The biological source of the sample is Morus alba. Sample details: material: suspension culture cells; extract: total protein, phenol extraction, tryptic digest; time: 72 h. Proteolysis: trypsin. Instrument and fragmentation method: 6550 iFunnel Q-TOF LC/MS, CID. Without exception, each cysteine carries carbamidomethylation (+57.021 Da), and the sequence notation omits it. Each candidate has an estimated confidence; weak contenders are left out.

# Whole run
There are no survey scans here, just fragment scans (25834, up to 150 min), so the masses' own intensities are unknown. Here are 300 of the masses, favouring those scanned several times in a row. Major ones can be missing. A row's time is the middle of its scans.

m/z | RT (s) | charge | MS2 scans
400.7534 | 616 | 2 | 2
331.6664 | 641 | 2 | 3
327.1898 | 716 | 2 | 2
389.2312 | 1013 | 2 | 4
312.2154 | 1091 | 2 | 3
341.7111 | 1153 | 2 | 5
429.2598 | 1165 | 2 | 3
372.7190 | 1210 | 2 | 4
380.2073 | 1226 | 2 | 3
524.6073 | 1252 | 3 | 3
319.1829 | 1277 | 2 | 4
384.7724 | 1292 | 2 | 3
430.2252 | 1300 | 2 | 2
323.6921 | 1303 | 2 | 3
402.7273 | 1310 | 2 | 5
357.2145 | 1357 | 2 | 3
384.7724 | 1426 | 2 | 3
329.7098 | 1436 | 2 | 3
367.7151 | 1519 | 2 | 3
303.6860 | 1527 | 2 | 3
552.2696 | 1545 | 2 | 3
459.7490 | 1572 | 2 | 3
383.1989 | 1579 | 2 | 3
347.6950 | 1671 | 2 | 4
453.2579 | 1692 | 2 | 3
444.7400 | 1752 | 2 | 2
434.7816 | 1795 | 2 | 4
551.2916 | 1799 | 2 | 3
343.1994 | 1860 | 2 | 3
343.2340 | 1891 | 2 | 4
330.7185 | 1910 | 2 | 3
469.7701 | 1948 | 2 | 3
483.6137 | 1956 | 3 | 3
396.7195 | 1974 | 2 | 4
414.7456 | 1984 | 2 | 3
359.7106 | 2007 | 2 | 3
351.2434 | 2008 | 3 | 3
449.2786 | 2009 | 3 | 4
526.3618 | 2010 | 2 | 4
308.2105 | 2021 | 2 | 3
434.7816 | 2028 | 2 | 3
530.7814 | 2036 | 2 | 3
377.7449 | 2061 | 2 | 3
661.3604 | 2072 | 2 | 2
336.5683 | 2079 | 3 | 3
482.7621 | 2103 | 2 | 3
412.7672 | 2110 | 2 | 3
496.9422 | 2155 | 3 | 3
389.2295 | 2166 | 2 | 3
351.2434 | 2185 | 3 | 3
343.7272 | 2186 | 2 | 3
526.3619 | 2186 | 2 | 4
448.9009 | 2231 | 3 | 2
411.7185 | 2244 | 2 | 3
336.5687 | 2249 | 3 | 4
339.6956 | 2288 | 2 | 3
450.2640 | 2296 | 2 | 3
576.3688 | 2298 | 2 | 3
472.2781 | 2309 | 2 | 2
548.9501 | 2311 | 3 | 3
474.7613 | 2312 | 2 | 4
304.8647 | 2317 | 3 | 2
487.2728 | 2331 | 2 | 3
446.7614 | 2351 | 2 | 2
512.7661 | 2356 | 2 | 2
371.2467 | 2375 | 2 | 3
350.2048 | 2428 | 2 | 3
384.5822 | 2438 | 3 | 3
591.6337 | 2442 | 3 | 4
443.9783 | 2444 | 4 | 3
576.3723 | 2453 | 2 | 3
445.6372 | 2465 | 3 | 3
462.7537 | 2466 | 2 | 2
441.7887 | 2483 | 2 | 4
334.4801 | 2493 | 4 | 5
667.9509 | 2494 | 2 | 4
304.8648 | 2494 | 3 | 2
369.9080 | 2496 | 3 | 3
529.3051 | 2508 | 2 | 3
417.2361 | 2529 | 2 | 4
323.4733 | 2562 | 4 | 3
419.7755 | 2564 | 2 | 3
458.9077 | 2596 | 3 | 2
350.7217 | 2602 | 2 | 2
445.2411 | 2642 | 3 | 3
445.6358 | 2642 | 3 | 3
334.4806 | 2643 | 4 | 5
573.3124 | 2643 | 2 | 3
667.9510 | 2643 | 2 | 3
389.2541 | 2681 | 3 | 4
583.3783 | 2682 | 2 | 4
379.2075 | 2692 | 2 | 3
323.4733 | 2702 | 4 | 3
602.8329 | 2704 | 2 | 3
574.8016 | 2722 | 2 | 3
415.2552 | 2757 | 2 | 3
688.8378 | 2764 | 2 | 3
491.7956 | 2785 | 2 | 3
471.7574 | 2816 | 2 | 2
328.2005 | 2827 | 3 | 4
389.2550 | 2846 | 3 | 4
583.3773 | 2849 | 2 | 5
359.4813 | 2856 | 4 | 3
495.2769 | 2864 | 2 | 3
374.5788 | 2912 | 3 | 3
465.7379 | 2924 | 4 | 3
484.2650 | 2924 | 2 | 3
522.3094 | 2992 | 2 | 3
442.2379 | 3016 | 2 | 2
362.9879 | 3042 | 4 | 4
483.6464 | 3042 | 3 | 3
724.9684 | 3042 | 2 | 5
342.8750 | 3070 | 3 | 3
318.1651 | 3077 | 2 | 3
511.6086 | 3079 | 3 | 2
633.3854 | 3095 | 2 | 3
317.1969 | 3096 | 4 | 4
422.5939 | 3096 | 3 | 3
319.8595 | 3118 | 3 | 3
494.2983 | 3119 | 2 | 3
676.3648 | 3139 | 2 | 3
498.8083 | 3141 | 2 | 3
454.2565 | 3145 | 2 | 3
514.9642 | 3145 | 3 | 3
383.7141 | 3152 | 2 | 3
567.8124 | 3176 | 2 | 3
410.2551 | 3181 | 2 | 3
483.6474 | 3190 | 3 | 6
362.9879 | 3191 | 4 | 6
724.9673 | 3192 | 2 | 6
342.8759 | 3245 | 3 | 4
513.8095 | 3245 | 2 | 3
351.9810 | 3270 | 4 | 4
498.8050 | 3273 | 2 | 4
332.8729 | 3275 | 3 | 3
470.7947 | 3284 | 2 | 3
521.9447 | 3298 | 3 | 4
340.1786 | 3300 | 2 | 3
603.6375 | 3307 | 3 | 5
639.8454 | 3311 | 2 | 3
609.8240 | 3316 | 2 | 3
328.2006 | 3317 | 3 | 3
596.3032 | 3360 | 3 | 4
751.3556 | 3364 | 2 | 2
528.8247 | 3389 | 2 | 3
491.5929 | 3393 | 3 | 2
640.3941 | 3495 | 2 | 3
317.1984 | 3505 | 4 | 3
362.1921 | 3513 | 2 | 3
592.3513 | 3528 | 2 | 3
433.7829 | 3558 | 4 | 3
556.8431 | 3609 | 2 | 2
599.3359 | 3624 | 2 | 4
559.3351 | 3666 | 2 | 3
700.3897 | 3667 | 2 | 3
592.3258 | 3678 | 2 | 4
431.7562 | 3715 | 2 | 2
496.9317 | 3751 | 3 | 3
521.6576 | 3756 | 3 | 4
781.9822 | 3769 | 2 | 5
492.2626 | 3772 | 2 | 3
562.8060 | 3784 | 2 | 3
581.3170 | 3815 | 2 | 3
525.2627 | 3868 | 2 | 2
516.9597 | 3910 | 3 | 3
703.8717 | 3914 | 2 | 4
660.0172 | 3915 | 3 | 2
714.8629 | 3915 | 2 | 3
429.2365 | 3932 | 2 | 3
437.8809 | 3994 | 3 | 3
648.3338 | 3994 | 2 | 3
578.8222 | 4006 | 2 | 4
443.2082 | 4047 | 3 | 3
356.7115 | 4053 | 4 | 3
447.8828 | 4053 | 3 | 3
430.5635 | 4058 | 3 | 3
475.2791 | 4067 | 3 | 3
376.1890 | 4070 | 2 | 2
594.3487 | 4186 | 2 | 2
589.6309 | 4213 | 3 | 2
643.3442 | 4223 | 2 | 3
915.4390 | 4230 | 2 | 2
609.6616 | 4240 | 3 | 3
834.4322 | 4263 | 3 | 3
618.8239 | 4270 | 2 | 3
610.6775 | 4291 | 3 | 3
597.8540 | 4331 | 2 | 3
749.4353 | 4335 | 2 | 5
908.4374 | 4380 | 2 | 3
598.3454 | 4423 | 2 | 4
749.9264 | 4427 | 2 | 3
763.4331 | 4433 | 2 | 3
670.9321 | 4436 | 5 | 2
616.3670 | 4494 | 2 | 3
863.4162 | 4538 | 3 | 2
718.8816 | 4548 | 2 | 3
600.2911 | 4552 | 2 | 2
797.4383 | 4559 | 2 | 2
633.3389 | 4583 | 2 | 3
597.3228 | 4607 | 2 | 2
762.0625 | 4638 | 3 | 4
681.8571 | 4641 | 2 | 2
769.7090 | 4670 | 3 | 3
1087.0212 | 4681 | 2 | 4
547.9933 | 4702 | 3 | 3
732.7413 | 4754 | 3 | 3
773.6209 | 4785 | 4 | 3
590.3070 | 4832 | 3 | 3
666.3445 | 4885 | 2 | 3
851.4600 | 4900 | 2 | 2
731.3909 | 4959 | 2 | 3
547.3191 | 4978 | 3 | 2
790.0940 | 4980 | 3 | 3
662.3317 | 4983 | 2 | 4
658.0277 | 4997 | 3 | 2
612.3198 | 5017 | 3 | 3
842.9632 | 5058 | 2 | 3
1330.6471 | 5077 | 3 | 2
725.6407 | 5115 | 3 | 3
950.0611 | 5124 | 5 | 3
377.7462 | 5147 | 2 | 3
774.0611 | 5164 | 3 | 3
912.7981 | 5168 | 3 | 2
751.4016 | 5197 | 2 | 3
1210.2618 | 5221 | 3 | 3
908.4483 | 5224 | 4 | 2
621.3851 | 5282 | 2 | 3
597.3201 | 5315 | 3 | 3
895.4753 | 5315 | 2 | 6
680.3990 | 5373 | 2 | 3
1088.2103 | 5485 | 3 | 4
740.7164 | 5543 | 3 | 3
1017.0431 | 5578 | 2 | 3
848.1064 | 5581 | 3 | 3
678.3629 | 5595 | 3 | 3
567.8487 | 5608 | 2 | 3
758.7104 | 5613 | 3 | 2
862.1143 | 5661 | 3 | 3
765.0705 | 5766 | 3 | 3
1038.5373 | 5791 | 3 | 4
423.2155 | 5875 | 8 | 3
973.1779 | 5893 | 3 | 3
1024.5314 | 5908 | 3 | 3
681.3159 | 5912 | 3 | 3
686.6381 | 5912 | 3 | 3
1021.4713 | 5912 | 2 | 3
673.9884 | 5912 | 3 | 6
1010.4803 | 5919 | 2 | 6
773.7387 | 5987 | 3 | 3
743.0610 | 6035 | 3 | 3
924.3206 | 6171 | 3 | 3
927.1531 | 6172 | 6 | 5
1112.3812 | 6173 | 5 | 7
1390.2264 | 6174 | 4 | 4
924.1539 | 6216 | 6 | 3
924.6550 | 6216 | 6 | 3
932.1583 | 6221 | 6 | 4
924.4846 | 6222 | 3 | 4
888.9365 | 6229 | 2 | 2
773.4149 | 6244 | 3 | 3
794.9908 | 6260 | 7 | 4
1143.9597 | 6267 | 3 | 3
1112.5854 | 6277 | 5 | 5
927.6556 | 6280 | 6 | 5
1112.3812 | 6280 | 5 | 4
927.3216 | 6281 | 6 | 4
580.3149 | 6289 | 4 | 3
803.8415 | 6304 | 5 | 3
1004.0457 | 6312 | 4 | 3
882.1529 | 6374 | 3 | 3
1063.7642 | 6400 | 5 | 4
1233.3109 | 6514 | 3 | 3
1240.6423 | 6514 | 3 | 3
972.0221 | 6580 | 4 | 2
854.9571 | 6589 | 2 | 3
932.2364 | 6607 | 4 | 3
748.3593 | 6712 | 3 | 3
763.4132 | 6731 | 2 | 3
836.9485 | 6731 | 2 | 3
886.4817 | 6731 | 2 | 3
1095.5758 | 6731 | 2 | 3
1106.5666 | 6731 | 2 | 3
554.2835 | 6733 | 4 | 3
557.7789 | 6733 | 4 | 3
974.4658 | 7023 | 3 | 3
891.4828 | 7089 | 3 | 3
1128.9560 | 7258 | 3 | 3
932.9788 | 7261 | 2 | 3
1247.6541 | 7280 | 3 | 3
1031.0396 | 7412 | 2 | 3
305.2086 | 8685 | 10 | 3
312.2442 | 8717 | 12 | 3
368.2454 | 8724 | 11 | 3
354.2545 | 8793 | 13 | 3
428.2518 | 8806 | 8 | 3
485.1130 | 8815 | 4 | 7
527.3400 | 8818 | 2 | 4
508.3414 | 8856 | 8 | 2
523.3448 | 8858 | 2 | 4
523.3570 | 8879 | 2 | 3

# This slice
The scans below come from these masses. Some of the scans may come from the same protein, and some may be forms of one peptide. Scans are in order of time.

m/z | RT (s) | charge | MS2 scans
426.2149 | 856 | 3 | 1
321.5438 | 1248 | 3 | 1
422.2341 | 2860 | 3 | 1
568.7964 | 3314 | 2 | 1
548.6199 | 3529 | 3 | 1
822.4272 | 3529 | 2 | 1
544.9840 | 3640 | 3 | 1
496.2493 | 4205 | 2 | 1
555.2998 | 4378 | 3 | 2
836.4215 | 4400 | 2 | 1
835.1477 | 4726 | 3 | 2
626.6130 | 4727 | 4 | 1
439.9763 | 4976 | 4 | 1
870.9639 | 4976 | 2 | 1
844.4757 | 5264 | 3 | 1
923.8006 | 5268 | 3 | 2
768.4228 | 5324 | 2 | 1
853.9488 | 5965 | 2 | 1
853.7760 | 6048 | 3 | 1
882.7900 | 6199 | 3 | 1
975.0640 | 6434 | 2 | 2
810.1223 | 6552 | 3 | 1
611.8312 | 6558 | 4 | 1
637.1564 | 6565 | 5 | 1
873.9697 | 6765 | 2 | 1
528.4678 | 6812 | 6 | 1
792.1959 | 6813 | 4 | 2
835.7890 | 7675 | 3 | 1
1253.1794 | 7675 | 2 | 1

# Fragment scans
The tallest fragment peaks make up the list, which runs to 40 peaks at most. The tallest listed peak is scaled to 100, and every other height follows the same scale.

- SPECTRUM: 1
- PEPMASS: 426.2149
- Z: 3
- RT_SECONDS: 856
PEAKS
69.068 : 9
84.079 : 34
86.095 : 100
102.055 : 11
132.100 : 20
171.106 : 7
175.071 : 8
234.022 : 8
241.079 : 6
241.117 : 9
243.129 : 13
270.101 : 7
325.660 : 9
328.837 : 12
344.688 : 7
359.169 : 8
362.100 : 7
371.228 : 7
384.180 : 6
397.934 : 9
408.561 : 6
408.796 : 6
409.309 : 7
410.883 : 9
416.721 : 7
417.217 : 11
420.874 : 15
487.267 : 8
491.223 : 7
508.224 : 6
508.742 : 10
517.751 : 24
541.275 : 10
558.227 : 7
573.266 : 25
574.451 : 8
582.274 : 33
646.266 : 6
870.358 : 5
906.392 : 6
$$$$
Labelled peaks: y1 +L (132.10) | y8 (906.39) | y9²⁺ +K (517.75) | y10²⁺ +E (582.27) | b2 +IE (243.13) | b3 +K (371.23) | b9²⁺ (508.74) | b10²⁺ +E (573.27) | immonium K-NH3 (84.08) | immonium L/I (86.10) | immonium E (102.06)
First choice: IEKEESGKDEL
Confidence in the match: confident, 99%
Protein: Protein disulfide-isomerase (L484_013361, W9R743, Morus notabilis)

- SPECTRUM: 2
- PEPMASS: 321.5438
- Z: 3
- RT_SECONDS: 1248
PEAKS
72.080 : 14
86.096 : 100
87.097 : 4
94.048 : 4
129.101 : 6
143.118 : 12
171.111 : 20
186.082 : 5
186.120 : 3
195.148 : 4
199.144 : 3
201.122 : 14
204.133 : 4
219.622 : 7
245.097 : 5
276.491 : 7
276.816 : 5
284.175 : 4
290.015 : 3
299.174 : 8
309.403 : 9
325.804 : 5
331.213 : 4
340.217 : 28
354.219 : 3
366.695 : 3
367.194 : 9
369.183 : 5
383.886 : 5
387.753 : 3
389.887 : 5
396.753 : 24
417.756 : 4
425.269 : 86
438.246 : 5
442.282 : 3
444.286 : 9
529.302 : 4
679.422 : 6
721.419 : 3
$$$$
Labelled peaks: y2 +GK (204.13) | y4 +PH (438.25) | y6 +LK (679.42) | y6²⁺ (340.22) | y7²⁺ +L (396.75) | y8²⁺ +G (425.27) | b2 +IG (171.11) | y1-H2O (129.10) | a2 (143.12) | immonium L/I (86.10)
First choice: IGLLKPHGK
Confidence in the match: confident, 98%
Protein: mannitol dehydrogenase (L484_002334, W9R066, Morus notabilis)

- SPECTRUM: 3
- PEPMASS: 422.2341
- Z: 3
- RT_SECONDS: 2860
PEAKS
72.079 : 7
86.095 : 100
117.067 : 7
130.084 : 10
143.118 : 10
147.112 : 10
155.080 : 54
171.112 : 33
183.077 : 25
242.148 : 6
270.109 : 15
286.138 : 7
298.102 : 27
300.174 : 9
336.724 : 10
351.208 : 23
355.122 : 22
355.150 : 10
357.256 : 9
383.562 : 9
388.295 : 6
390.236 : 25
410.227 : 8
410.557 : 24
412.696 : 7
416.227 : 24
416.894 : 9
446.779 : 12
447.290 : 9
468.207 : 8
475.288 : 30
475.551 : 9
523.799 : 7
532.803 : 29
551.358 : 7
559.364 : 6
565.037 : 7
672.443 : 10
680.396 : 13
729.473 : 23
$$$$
Labelled peaks: y1 +K (147.11) | y3 +LK (388.30) | y4 +Y (551.36) | y5 +E (680.40) | y6²⁺ +V (390.24) | y7²⁺ +I (446.78) | y8²⁺ +G (475.29) | y9²⁺ +D (532.80) | y1-NH3 (130.08) | y9-H2O²⁺ (523.80) | b2-H2O (183.08) | b3-H2O (298.10) | b4-H2O (355.12) | b5-H2O (468.21) | parent-H2O³⁺ (416.23) | internal GI-CO (143.12) | internal GI (171.11) | internal DGI (286.14) | immonium V (72.08) | immonium L/I (86.10)
First choice: EADGIVEYLKK
Confidence in the match: confident, 99%
Protein: Protein disulfide-isomerase (L484_013361, W9R743, Morus notabilis)

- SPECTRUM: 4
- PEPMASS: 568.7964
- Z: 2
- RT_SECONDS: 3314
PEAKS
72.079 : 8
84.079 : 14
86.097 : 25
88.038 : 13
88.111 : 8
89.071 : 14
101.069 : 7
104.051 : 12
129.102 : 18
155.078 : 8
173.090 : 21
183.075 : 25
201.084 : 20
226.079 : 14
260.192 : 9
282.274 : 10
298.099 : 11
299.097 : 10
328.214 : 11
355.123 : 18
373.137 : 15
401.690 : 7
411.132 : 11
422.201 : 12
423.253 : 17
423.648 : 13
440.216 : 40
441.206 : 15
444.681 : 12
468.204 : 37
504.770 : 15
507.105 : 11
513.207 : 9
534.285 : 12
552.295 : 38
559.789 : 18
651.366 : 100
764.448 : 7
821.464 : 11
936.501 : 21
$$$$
Compared with scan 3, this peptide measures about 128.10 Da lighter. Moved by the same mass: that scan's y3 to 260.19 (y2 here), y4 to 423.25 (y3 here), y5 to 552.30 (y4 here).
Labelled peaks: y2 +LK (260.19) | y3 +Y (423.25) | y4 +E (552.30) | y5 +V (651.37) | y6 +I (764.45) | y7 +G (821.46) | y8 +D (936.50) | b2 +EA (201.08) | b4 +DG (373.14) | y1-H2O (129.10) | y4-H2O (534.29) | b2-H2O (183.08) | b3-H2O (298.10) | b4-H2O (355.12) | b5-H2O (468.20) | a2 (173.09) | parent-H2O²⁺ (559.79) | immonium V (72.08) | immonium K-NH3 (84.08) | immonium L/I (86.10) | immonium D (88.04)
First choice: EADGIVEYLK
Confidence in the match: confident, 99%
Protein: Protein disulfide-isomerase (L484_013361, W9R743, Morus notabilis)

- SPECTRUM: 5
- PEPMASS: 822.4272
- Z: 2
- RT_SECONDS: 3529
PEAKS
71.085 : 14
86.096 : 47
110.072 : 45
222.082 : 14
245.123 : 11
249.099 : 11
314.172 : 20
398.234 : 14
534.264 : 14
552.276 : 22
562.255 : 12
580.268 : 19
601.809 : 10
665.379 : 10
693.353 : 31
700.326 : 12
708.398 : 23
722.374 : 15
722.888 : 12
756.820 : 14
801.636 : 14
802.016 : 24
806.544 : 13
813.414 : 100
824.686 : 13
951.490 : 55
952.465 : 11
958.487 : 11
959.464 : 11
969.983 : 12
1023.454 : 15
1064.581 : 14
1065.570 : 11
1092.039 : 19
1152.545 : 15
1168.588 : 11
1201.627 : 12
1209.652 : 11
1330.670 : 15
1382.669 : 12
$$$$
Labelled peaks: y6 (708.40) | y9 +GAD (951.49) | y10 +L (1064.58) | y11 +H (1201.63) | y12 +E (1330.67) | y13²⁺ +I (722.37) | b3 +EAI (314.17) | b5 +EH (580.27) | b6 +L (693.35) | b10 (1023.45) | b13 +FLV (1382.67) | y2-NH3 (245.12) | b5-H2O (562.26) | b11-H2O (1152.55) | a5 (552.28) | parent-H2O²⁺ (813.41) | immonium L/I (86.10) | immonium H (110.07)
First choice: EAIEHLGADSFLVSR
Confidence in the match: confident, 99%
Protein: mannitol dehydrogenase (L484_002334, W9R066, Morus notabilis)

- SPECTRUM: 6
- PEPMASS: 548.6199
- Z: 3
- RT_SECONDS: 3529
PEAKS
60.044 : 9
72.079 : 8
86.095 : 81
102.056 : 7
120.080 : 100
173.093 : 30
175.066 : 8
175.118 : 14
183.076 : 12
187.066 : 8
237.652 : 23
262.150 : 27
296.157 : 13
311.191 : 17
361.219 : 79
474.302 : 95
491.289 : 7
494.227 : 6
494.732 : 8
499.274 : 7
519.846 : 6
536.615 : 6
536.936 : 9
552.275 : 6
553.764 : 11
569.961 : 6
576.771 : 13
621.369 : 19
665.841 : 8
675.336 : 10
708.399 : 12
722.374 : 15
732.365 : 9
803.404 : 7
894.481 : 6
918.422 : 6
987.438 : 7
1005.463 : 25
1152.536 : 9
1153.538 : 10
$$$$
Labelled peaks: y1 +R (175.12) | y2 +S (262.15) | y3 +V (361.22) | y4 +L (474.30) | y4²⁺ (237.65) | y5 +F (621.37) | y5²⁺ (311.19) | y6 +S (708.40) | y12²⁺ (665.84) | y13²⁺ +I (722.37) | b2-H2O (183.08) | b3-H2O (296.16) | b6-H2O (675.34) | b7-H2O (732.37) | b8-H2O (803.40) | b9-H2O (918.42) | b10-H2O (1005.46) | b11-H2O (1152.54) | b11-H2O²⁺ (576.77) | a1 (102.06) | a2 (173.09) | immonium S (60.04) | immonium V (72.08) | immonium L/I (86.10) | immonium F (120.08) | b11-H2O isotope (1153.54)
First choice: EAIEHLGADSFLVSR
Confidence in the match: confident, 99%
Protein: mannitol dehydrogenase (L484_002334, W9R066, Morus notabilis)

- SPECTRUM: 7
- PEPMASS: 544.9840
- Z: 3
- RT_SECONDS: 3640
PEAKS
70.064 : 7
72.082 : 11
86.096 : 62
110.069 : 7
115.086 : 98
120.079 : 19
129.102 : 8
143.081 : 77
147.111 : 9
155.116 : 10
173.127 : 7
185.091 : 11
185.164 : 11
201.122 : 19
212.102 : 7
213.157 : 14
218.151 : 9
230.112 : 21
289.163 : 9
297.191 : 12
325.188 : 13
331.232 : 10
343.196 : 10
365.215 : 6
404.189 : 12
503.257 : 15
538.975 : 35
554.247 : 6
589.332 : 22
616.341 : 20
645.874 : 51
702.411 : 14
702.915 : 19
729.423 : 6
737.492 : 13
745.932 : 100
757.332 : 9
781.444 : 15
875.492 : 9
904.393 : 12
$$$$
Labelled peaks: none
First choice: no peptide assigned

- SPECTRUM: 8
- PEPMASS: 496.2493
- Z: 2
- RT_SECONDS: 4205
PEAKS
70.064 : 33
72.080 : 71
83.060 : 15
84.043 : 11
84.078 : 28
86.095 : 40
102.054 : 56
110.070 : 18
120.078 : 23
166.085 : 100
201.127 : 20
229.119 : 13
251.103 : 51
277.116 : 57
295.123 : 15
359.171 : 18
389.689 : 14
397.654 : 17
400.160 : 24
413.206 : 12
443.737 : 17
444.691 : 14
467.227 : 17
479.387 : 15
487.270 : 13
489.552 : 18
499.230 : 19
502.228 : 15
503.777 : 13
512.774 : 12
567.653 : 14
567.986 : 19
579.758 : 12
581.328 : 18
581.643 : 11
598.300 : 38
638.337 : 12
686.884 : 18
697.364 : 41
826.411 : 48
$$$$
Labelled peaks: y1 +F (166.09) | y2 +E (295.12) | b3 +HDF (400.16) | b4 +V (499.23) | b5 +V (598.30) | b6 +V (697.36) | b7 +E (826.41) | y2-H2O (277.12) | internal VE (229.12) | immonium V (72.08) | immonium E-H2O (84.04) | immonium E (102.05) | immonium H (110.07) | immonium F (120.08)
First choice: HDFVVVEF
Confidence in the match: confident, 98%
Protein: Protein disulfide-isomerase (L484_013361, W9R743, Morus notabilis)

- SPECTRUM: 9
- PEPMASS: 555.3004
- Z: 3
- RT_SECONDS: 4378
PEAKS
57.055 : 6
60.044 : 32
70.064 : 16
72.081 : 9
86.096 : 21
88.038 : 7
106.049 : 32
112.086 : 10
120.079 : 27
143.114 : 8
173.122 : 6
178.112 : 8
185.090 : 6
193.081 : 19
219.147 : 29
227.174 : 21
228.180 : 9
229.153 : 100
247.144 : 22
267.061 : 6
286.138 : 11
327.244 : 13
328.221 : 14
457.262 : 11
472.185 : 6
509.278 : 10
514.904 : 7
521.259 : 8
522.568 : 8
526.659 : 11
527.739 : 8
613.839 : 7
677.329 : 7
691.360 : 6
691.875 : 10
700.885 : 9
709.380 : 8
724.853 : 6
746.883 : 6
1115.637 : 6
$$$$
Labelled peaks: y1 +S (106.05) | y2 +S (193.08) | y14²⁺ (709.38) | b2 +FV (247.14) | b10 (1115.64) | b13²⁺ +PST (700.89) | y1-H2O (88.04) | b13-H2O²⁺ (691.88) | a2 (219.15) | internal PST (286.14) | immonium S (60.04) | immonium P (70.06) | immonium V (72.08) | immonium L/I (86.10) | immonium F (120.08)
First choice: FVIDIANTLKPSTASS
Confidence in the match: fairly confident, 90%
Protein: mannitol dehydrogenase (L484_002334, W9R066, Morus notabilis)

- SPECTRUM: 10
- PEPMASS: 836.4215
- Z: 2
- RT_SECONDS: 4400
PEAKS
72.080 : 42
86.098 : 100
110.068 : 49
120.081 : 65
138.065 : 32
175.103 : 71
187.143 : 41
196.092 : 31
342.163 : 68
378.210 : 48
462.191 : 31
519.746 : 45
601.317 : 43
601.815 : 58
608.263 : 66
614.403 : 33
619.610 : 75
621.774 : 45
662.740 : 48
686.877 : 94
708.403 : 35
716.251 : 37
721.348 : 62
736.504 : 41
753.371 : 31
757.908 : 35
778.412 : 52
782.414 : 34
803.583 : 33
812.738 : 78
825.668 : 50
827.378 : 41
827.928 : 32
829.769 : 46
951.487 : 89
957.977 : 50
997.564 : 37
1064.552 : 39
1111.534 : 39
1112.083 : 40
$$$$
Labelled peaks: y6 (708.40) | y9 +GAD (951.49) | y10 +L (1064.55) | y11²⁺ +H (601.32) | y14²⁺ +AIE (757.91) | b3 +(+27.99)-EAI (342.16) | b5 +EH (608.26) | b6 +L (721.35) | immonium V (72.08) | immonium L/I (86.10) | immonium H (110.07) | immonium F (120.08) | y11²⁺ isotope (601.82)
First choice: (+27.99)-EAIEHLGADSFLVSR
Confidence in the match: tentative, 40%
Protein: mannitol dehydrogenase (L484_002334, W9R066, Morus notabilis), if the peptide is right

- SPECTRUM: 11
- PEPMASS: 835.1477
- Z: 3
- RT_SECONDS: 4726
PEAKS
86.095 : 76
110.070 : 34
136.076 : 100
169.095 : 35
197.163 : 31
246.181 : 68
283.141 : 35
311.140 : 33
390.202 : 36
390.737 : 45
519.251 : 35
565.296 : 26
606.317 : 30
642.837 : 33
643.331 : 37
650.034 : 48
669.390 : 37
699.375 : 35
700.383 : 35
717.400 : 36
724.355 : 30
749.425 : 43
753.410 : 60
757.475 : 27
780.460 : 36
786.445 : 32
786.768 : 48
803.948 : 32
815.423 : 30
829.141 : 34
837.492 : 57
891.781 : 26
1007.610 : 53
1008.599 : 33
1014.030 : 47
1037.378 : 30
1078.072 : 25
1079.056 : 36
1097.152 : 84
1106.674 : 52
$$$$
Labelled peaks: y2 +VK (246.18) | y8 (780.46) | y8²⁺ (390.74) | y9 +G (837.49) | y11 +GL (1007.61) | y12 +V (1106.67) | y23²⁺ (1097.15) | b2 +YF (311.14) | b6 (724.36) | b12²⁺ (642.84) | b13²⁺ +I (699.38) | a2 (283.14) | parent-H2O³⁺ (829.14) | immonium L/I (86.10) | immonium H (110.07) | immonium Y (136.08)
First choice: YFGLDKPGLHVGIVGLGGLGHVAVK
Confidence in the match: fairly confident, 90%
Protein: mannitol dehydrogenase (L484_002334, W9R066, Morus notabilis)

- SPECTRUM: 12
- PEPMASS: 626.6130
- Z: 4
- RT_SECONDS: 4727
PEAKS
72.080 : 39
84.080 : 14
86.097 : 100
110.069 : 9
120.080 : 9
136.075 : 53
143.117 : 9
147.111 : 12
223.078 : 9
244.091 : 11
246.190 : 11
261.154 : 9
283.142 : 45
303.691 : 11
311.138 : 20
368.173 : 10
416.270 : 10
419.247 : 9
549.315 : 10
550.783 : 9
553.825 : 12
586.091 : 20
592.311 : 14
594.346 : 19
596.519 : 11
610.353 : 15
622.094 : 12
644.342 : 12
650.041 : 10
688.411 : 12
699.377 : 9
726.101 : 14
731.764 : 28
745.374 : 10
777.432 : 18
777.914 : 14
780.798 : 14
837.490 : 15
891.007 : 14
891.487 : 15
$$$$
The same neutral mass as scan 11, in a different charge state and at about the same time. Recurring here: that scan's b2, b13²⁺ and y9.
Labelled peaks: y1 +K (147.11) | y9 (837.49) | y9²⁺ (419.25) | y23³⁺ (731.76) | y24³⁺ +F (780.80) | b2 +YF (311.14) | b13²⁺ (699.38) | b15²⁺ +VG (777.43) | b18²⁺ +LGG (891.01) | a2 (283.14) | immonium V (72.08) | immonium K-NH3 (84.08) | immonium L/I (86.10) | immonium H (110.07) | immonium F (120.08) | immonium Y (136.08)
First choice: YFGLDKPGLHVGIVGLGGLGHVAVK
Confidence in the match: fairly confident, 90%
Protein: mannitol dehydrogenase (L484_002334, W9R066, Morus notabilis)

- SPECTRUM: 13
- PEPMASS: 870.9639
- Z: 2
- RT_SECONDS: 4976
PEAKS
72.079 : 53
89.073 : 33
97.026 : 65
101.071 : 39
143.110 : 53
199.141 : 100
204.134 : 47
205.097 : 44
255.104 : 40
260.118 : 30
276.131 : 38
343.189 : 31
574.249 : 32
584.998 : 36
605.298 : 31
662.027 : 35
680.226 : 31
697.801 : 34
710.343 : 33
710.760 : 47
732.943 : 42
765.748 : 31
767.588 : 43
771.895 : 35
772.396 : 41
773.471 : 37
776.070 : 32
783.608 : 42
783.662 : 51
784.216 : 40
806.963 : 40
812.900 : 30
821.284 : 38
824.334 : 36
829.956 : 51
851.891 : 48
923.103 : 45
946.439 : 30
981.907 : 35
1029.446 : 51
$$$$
Labelled peaks: none
First choice: unknown

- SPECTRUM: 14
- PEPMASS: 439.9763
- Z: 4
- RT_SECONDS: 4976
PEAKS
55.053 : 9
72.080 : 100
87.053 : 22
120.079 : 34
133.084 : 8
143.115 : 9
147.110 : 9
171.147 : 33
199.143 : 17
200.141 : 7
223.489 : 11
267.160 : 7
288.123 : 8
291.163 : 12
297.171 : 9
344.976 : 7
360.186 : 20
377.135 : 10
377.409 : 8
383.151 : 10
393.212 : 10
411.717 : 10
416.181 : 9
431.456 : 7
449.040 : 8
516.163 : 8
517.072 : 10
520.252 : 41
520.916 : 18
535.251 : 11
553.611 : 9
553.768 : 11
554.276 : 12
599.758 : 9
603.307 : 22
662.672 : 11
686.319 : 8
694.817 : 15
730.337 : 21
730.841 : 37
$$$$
Labelled peaks: y1 +K (147.11) | y3 +SG (291.16) | y12²⁺ (694.82) | y13²⁺ +A (730.34) | b2 +VV (199.14) | y5-NH3 (535.25) | a2 (171.15) | immonium V (72.08) | immonium N (87.05) | immonium F (120.08) | y13²⁺ isotope (730.84)
First choice: VVVADTLQEIVFNSGK with a calcium ion in place of two protons (+37.947 Da) (unlocalised)
Confidence in the match: doubtful, 30%
Protein: Protein disulfide-isomerase (L484_013361, W9R743, Morus notabilis), if the peptide is right

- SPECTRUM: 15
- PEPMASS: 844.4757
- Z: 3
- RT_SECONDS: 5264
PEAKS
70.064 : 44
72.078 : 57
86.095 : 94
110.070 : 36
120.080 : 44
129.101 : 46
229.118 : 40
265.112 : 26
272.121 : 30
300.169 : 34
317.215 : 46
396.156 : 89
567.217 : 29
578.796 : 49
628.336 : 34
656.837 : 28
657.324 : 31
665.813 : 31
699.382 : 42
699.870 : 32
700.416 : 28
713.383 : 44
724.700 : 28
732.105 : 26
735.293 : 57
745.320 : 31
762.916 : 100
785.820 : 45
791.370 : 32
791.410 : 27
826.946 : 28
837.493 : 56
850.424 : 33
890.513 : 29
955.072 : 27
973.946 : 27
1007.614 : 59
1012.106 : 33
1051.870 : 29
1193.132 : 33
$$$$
Labelled peaks: y3 +AVK (317.22) | y9 (837.49) | y11 +GL (1007.61) | y21²⁺ (1012.11) | b3 +(+27.99)-YFG (396.16) | b10²⁺ (578.80) | b11²⁺ +V (628.34) | b12²⁺ +G (656.84) | b13²⁺ +I (713.38) | b14²⁺ +V (762.92) | b15²⁺ +G (791.41) | y1-H2O (129.10) | internal LD (229.12) | immonium P (70.06) | immonium V (72.08) | immonium L/I (86.10) | immonium H (110.07) | immonium F (120.08)
First choice: (+27.99)-YFGLDKPGLHVGIVGLGGLGHVAVK
Confidence in the match: doubtful, 35%
Protein: mannitol dehydrogenase (L484_002334, W9R066, Morus notabilis), if the peptide is right

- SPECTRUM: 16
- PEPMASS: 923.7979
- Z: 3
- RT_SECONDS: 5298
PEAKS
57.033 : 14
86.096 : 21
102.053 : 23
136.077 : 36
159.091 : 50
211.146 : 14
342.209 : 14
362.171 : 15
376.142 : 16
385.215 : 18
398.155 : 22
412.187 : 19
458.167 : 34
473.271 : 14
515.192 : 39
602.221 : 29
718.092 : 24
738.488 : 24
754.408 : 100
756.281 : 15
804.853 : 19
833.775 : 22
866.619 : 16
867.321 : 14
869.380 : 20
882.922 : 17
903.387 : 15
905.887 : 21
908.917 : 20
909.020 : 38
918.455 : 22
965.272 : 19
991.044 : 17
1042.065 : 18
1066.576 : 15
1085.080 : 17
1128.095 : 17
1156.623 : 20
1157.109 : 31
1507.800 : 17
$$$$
Labelled peaks: y15 (1507.80) | y15²⁺ (754.41) | y18²⁺ +PLV (909.02) | b5 (602.22) | internal TYP (362.17) | immonium L/I (86.10) | immonium Y (136.08) | immonium W (159.09)
First choice: NEWGN(+0.98)STYPLVPGHEIVGVVTEVGSK
Confidence in the match: doubtful, 25%
Runners-up: N(+0.98)EWGNSTYPLVPGHEIVGVVTEVGSK [doubtful, 15%]
Protein: mannitol dehydrogenase (L484_002334, W9R066, Morus notabilis), if the peptide is right

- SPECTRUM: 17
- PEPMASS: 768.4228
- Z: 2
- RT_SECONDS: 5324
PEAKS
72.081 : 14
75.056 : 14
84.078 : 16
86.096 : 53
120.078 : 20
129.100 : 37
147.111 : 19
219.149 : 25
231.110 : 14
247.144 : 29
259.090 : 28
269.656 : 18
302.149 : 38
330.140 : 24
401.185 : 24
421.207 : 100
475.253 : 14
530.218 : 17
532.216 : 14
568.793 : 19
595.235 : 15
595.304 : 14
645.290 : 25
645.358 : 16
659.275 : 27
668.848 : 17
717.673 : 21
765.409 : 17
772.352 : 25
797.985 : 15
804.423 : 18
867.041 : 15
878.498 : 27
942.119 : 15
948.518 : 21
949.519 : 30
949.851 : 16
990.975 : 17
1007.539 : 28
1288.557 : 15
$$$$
Labelled peaks: y4 (421.21) | y9 (948.52) | y12²⁺ +IDI (645.36) | b2 +FV (247.14) | b4 +ID (475.25) | a2 (219.15) | immonium V (72.08) | immonium L/I (86.10)
First choice: FVIDIANTLKPASF
Confidence in the match: fairly confident, 90%
Protein: a variant or close relative of mannitol dehydrogenase (L484_002334, W9R066, Morus notabilis)

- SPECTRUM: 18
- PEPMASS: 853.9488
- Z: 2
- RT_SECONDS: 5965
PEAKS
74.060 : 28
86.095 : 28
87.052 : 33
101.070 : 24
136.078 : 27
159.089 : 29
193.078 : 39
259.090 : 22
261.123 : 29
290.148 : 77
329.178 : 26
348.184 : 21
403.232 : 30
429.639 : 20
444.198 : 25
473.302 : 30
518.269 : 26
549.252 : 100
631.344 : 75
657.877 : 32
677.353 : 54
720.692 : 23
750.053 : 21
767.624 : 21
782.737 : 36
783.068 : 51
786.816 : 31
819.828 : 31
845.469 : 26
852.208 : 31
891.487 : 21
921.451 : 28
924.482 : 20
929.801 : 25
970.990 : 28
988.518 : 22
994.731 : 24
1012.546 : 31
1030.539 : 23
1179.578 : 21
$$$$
Labelled peaks: y6 (549.25) | y7 +K (677.35) | y9 +TL (891.49) | b2 +(+43.01)-FV (290.15) | b3 +I (403.23) | b4 +D (518.27) | b5 +I (631.34) | b9 (1030.54) | b9-H2O (1012.55) | immonium T (74.06) | immonium L/I (86.10)
First choice: (+43.01)-FVIDIANTLKPSTASS
Confidence in the match: tentative, 40%
Protein: mannitol dehydrogenase (L484_002334, W9R066, Morus notabilis), if the peptide is right

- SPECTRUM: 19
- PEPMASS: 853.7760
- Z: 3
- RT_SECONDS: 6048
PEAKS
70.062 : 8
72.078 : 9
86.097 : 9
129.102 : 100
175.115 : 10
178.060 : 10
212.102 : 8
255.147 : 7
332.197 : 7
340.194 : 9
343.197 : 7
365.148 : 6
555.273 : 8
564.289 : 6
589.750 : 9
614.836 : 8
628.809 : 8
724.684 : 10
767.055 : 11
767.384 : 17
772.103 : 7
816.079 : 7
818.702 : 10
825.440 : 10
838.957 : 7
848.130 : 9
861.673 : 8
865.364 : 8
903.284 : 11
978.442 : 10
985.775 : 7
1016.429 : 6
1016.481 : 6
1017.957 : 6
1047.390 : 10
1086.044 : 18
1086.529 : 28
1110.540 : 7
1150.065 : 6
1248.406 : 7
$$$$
Labelled peaks: y10²⁺ (555.27) | y11²⁺ +F (628.81) | y19²⁺ (1086.04) | y20²⁺ +K (1150.07) | y20³⁺ (767.06) | y21³⁺ +F (816.08) | y1-H2O (129.10) | immonium P (70.06) | immonium V (72.08) | immonium L/I (86.10) | y20³⁺ isotope (767.38)
First choice: LFKPFDELVVDFKDFDVAASEK
Confidence in the match: tentative, 60%
Protein: Protein disulfide-isomerase (L484_013361, W9R743, Morus notabilis), if the peptide is right

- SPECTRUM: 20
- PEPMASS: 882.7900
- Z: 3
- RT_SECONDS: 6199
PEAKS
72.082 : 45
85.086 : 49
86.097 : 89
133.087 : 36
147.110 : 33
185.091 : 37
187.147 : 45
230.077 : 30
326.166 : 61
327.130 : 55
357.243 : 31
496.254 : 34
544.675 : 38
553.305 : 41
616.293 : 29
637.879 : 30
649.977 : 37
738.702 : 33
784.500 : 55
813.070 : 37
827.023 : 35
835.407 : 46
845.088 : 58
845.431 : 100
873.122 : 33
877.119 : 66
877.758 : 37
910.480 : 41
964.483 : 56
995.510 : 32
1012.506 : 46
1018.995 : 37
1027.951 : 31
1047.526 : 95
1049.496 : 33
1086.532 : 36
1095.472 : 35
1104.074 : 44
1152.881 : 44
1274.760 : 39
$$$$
Labelled peaks: none
First choice: unknown

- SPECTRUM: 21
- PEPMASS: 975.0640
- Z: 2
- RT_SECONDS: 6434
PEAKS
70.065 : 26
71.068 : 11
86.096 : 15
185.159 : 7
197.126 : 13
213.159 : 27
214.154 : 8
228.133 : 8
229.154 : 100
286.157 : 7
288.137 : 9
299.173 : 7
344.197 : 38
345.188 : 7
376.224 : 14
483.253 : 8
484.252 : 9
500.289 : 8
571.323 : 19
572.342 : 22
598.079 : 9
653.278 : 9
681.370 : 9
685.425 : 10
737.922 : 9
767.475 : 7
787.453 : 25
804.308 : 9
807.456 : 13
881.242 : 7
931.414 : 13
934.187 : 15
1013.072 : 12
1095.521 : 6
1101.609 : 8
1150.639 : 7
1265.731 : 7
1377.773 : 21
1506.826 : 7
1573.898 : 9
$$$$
Labelled peaks: y2 +PL (229.15) | y3 +F (376.22) | y5 +PV (572.34) | y6 +L (685.43) | b2 +LV (213.16) | b3 +M (344.20) | b5 +VG (500.29) | b6 +A (571.32) | b13 (1377.77) | b14²⁺ +P (737.92) | b15 +V (1573.90) | b15²⁺ (787.45) | internal VGA (228.13) | internal MVG (288.14) | immonium P (70.07) | immonium L/I (86.10)
First choice: LVMVGAPEKPLELPVFPL
Confidence in the match: confident, 99%
Protein: mannitol dehydrogenase (L484_002334, W9R066, Morus notabilis)

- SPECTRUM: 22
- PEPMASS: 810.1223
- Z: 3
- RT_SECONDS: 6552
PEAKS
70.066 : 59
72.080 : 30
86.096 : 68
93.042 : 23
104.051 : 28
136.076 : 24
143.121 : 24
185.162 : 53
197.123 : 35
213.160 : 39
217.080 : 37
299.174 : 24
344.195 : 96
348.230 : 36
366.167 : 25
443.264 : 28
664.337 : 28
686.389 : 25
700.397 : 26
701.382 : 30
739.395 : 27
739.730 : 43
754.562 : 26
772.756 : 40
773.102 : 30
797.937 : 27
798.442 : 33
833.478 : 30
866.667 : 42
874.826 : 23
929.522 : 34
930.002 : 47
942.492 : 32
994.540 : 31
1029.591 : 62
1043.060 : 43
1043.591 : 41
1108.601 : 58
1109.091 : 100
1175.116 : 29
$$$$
Labelled peaks: y6 (686.39) | y7 +F (833.48) | y9 +PV (1029.59) | y16²⁺ (929.52) | y19²⁺ +VGA (1043.06) | y20²⁺ +M (1108.60) | b2 +LV (213.16) | b3 +M (344.20) | b4 +V (443.26) | b13²⁺ (700.40) | b15²⁺ +PV (798.44) | a2 (185.16) | immonium P (70.07) | immonium V (72.08) | immonium L/I (86.10) | immonium M (104.05)
First choice: LVMVGAPEKPLELPVFPLLMGR, carrying a sodium ion in place of a proton (+21.982 Da) at an undetermined site
Confidence in the match: tentative, 40%
Protein: mannitol dehydrogenase (L484_002334, W9R066, Morus notabilis), if the peptide is right

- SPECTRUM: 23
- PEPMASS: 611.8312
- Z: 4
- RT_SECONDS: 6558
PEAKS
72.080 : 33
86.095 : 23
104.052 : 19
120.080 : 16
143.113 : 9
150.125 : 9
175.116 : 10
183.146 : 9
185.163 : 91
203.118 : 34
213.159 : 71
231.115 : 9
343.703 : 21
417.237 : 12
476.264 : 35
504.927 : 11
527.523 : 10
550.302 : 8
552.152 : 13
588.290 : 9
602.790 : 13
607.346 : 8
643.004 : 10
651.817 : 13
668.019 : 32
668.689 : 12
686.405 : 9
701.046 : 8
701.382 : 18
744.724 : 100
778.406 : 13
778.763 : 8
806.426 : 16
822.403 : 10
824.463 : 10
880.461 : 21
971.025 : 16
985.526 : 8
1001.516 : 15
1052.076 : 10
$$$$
Labelled peaks: y1 +R (175.12) | y4 +LMG (476.26) | y6 +PL (686.41) | y6²⁺ (343.70) | y7²⁺ +F (417.24) | y18²⁺ (1001.52) | y18³⁺ (668.02) | y19³⁺ +V (701.05) | y20³⁺ +M (744.72) | b2 +LV (213.16) | b12²⁺ (651.82) | b15²⁺ +LPV (806.43) | y15-NH3²⁺ (880.46) | a2 (185.16) | internal VM (231.12) | immonium V (72.08) | immonium L/I (86.10) | immonium M (104.05) | immonium F (120.08) | y19³⁺ isotope (701.38)
First choice: LVMVGAPEKPLELPVFPLLMGR and a calcium ion in place of two protons (+37.947 Da), position not fixed by the fragments
Confidence in the match: tentative, 40%
Protein: mannitol dehydrogenase (L484_002334, W9R066, Morus notabilis), if the peptide is right

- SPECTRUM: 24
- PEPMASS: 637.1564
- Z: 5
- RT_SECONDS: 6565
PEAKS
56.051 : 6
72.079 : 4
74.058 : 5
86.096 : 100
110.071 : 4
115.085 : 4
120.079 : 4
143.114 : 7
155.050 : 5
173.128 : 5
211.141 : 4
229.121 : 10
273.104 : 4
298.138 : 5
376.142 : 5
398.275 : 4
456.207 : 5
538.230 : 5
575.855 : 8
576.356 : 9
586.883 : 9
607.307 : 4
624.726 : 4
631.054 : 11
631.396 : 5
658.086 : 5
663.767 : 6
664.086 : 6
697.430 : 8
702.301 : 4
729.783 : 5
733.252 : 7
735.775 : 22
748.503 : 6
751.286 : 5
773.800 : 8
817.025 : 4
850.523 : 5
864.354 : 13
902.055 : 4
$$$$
Labelled peaks: y11²⁺ (586.88) | y14²⁺ +PLL (748.50) | y15²⁺ +H (817.03) | y17²⁺ +AV (902.06) | y20³⁺ +TVS (697.43) | y21³⁺ +D (735.78) | b8 (751.29) | b9 +I (864.35) | b8-H2O (733.25) | a2 (115.09) | internal ID (229.12) | immonium V (72.08) | immonium L/I (86.10) | immonium H (110.07)
First choice: AAMGTM(+15.99)DGIIDTVSAVHPLLPLIGLLKPHGK
Confidence in the match: tentative, 50%
Runners-up: AAM(+15.99)GTMDGIIDTVSAVHPLLPLIGLLKPHGK [tentative, 40%]
These differ only in where the modification sits.
Protein: mannitol dehydrogenase (L484_002334, W9R066, Morus notabilis)

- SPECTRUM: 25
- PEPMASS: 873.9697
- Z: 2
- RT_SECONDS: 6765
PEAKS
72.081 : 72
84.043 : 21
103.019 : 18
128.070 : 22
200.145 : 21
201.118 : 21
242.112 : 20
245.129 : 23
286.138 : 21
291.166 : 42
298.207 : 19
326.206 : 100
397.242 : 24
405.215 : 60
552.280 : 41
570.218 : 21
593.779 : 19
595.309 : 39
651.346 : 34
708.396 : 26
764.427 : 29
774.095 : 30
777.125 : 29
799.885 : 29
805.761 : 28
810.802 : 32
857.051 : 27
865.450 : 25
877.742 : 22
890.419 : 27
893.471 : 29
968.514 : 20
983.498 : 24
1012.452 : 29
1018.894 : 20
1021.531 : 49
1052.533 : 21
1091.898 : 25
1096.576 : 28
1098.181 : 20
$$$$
Labelled peaks: y3 +SGK (291.17) | y4 +N (405.22) | y5 +F (552.28) | y6 +V (651.35) | y7 +I (764.43) | y8 +E (893.47) | y9 +Q (1021.53) | b1 +(+27.99)-V (128.07) | b3 +VV (326.21) | b4 +A (397.24) | b9 (983.50) | b10 +I (1096.58) | b6-H2O (595.31) | b7-H2O (708.40) | a3 (298.21) | parent-NH3²⁺ (865.45) | internal VAD (286.14) | immonium V (72.08) | immonium E-H2O (84.04)
First choice: (+27.99)-VVVADTLQEIVFNSGK
Confidence in the match: fairly confident, 90%
Protein: Protein disulfide-isomerase (L484_013361, W9R743, Morus notabilis)

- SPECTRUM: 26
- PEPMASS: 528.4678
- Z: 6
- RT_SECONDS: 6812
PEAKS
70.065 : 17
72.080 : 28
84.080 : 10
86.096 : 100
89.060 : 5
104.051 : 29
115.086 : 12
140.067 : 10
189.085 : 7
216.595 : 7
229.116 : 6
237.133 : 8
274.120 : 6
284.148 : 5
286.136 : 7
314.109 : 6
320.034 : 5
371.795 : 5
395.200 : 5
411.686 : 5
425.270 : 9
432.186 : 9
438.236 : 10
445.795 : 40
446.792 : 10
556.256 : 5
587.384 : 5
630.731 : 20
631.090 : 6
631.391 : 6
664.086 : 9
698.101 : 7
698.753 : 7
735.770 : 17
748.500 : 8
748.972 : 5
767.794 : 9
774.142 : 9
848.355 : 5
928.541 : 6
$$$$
Labelled peaks: y4 (438.24) | y8²⁺ (425.27) | y14²⁺ (748.50) | y18³⁺ (630.73) | y21³⁺ +DTV (735.77) | b3 +AAM (274.12) | b5 +GT (432.19) | b9 (848.36) | a2 (115.09) | internal ID (229.12) | internal VH (237.13) | internal DGI (286.14) | internal SAVH (395.20) | immonium P (70.07) | immonium V (72.08) | immonium K-NH3 (84.08) | immonium L/I (86.10) | immonium M (104.05)
First choice: AAMGTMDGIIDTVSAVHPLLPLIGLLKPHGK
Confidence in the match: tentative, 60%
Protein: mannitol dehydrogenase (L484_002334, W9R066, Morus notabilis), if the peptide is right

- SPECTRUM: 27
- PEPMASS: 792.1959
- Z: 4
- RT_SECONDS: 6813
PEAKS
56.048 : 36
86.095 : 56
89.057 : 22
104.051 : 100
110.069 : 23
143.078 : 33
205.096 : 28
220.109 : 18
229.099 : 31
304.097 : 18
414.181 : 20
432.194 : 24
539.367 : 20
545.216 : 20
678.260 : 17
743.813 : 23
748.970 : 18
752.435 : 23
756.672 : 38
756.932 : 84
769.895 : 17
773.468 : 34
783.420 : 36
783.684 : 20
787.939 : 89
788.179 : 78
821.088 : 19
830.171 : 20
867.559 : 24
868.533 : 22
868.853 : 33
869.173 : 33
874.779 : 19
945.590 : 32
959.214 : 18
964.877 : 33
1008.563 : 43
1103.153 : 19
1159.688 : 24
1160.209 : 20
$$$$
Labelled peaks: y18²⁺ (945.59) | y21²⁺ +DTV (1103.15) | y22²⁺ +I (1159.69) | y22³⁺ (773.47) | y24³⁺ +GI (830.17) | y28³⁺ (964.88) | y29³⁺ +M (1008.56) | y29⁴⁺ (756.67) | b5 (432.19) | b7 +MD (678.26) | b5-H2O (414.18) | b6-H2O (545.22) | parent-NH3⁴⁺ (787.94) | internal MDG (304.10) | immonium L/I (86.10) | immonium M (104.05) | immonium H (110.07)
First choice: AAMGTMDGIIDTVSAVHPLLPLIGLLKPHGK
Confidence in the match: tentative, 60%
Protein: mannitol dehydrogenase (L484_002334, W9R066, Morus notabilis), if the peptide is right

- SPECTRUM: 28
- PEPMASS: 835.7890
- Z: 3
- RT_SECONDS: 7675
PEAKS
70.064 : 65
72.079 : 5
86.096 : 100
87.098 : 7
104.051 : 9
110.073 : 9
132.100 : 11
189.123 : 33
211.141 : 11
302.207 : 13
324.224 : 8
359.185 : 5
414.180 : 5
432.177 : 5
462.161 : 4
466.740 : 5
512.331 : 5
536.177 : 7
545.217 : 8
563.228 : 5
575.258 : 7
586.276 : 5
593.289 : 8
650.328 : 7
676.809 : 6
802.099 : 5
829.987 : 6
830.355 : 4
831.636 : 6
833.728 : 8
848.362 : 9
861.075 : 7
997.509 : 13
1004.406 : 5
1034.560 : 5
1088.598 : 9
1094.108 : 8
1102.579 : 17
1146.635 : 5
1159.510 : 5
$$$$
Labelled peaks: y1 +L (132.10) | y2 +G (189.12) | y3 +I (302.21) | b6 (563.23) | b9 +DGI (848.36) | b20²⁺ (997.51) | b22²⁺ +PL (1102.58) | b5-H2O (414.18) | b6-H2O (545.22) | b9-H2O (830.36) | b12-H2O (1159.51) | internal PL (211.14) | immonium P (70.06) | immonium V (72.08) | immonium L/I (86.10) | immonium M (104.05) | immonium H (110.07) | immonium L/I isotope (87.10)
First choice: AAMGTMDGIIDTVSAVHPLLPLIGL
Confidence in the match: fairly confident, 90%
Protein: mannitol dehydrogenase (L484_002334, W9R066, Morus notabilis)

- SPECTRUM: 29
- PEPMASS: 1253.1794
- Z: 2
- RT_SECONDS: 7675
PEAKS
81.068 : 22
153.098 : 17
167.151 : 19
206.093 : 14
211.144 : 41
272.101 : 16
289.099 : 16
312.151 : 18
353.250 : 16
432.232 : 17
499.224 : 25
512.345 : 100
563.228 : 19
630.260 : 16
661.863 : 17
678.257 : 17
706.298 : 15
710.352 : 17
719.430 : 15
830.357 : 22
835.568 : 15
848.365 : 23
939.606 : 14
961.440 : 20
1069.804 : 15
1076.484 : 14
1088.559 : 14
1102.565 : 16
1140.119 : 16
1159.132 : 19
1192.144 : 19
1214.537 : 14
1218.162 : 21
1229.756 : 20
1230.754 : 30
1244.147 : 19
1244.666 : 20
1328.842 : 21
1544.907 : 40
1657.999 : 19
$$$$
The same neutral mass as scan 28, at another charge and at about the same time. Shared peaks include that scan's b6, b9 and b22²⁺.
Labelled peaks: y5 (512.35) | y8 +PLL (835.57) | y12 (1229.76) | y13 +V (1328.84) | y15 +DT (1544.91) | y16 +I (1658.00) | b6 (563.23) | b7 +D (678.26) | b9 +GI (848.37) | b10 +I (961.44) | b11 +D (1076.48) | b22²⁺ (1102.57) | b23²⁺ +I (1159.13) | b9-H2O (830.36) | parent-H2O²⁺ (1244.15) | parent-NH3²⁺ (1244.67) | internal PL (211.14)
First choice: AAMGTMDGIIDTVSAVHPLLPLIGL
Confidence in the match: fairly confident, 90%
Protein: mannitol dehydrogenase (L484_002334, W9R066, Morus notabilis)

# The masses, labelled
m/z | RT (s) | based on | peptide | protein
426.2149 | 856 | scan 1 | IEKEESGKDEL | Protein disulfide-isomerase (W9R743)
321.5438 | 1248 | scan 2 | IGLLKPHGK | mannitol dehydrogenase (W9R066)
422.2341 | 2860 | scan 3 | EADGIVEYLKK | Protein disulfide-isomerase (W9R743)
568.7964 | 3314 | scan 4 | EADGIVEYLK | Protein disulfide-isomerase (W9R743)
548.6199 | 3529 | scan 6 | EAIEHLGADSFLVSR | mannitol dehydrogenase (W9R066)
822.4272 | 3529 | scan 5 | EAIEHLGADSFLVSR | mannitol dehydrogenase (W9R066)
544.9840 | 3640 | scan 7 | unlabelled | -
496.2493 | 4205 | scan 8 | HDFVVVEF | Protein disulfide-isomerase (W9R743)
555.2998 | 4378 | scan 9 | FVIDIANTLKPSTASS | mannitol dehydrogenase (W9R066)
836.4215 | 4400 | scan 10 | (+27.99)-EAIEHLGADSFLVSR (only a guess) | mannitol dehydrogenase (W9R066), if the peptide is right
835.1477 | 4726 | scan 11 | YFGLDKPGLHVGIVGLGGLGHVAVK | mannitol dehydrogenase (W9R066)
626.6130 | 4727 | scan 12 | YFGLDKPGLHVGIVGLGGLGHVAVK | mannitol dehydrogenase (W9R066)
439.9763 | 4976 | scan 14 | VVVADTLQEIVFNSGK plus a calcium ion in place of two protons (+37.947 Da), site not determined (only a guess) | Protein disulfide-isomerase (W9R743), if the peptide is right
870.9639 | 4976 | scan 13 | unlabelled | -
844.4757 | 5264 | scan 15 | (+27.99)-YFGLDKPGLHVGIVGLGGLGHVAVK (only a guess) | mannitol dehydrogenase (W9R066), if the peptide is right
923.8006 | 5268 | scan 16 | NEWGN(+0.98)STYPLVPGHEIVGVVTEVGSK (only a guess) | mannitol dehydrogenase (W9R066), if the peptide is right
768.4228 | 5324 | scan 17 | FVIDIANTLKPASF | a variant or close relative of mannitol dehydrogenase (W9R066)
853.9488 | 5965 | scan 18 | (+43.01)-FVIDIANTLKPSTASS (only a guess) | mannitol dehydrogenase (W9R066), if the peptide is right
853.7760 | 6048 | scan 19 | LFKPFDELVVDFKDFDVAASEK (uncertain) | Protein disulfide-isomerase (W9R743), if the peptide is right
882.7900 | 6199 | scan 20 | unlabelled | -
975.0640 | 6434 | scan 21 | LVMVGAPEKPLELPVFPL | mannitol dehydrogenase (W9R066)
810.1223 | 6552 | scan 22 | LVMVGAPEKPLELPVFPLLMGR and a sodium ion in place of a proton (+21.982 Da), position not fixed by the fragments (only a guess) | mannitol dehydrogenase (W9R066), if the peptide is right
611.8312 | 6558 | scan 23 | LVMVGAPEKPLELPVFPLLMGR + a calcium ion in place of two protons (+37.947 Da) (site open) (only a guess) | mannitol dehydrogenase (W9R066), if the peptide is right
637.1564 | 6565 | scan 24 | AAMGTM(+15.99)DGIIDTVSAVHPLLPLIGLLKPHGK (site uncertain) | mannitol dehydrogenase (W9R066)
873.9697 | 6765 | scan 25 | (+27.99)-VVVADTLQEIVFNSGK | Protein disulfide-isomerase (W9R743)
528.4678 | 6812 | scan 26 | AAMGTMDGIIDTVSAVHPLLPLIGLLKPHGK (uncertain) | mannitol dehydrogenase (W9R066), if the peptide is right
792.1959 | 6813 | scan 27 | AAMGTMDGIIDTVSAVHPLLPLIGLLKPHGK (uncertain) | mannitol dehydrogenase (W9R066), if the peptide is right
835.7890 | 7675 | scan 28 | AAMGTMDGIIDTVSAVHPLLPLIGL | mannitol dehydrogenase (W9R066)
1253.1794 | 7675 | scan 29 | AAMGTMDGIIDTVSAVHPLLPLIGL | mannitol dehydrogenase (W9R066)

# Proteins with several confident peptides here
- Scans 1, 3, 4, 8 and 25: 5 peptides of Protein disulfide-isomerase (L484_013361, W9R743, Morus notabilis). These scans cover residues 46-53, 127-137, 377-392 and 492-502 of its 502 residues. Scans 14 and 19 may belong here too.
- Scans 2, 5, 6, 9, 11, 12, 17, 21, 24, 28 and 29: 8 peptides of mannitol dehydrogenase (L484_002334, W9R066, Morus notabilis) or of its close relatives. Scans 10, 15, 16, 18, 22, 23, 26 and 27 may belong here too.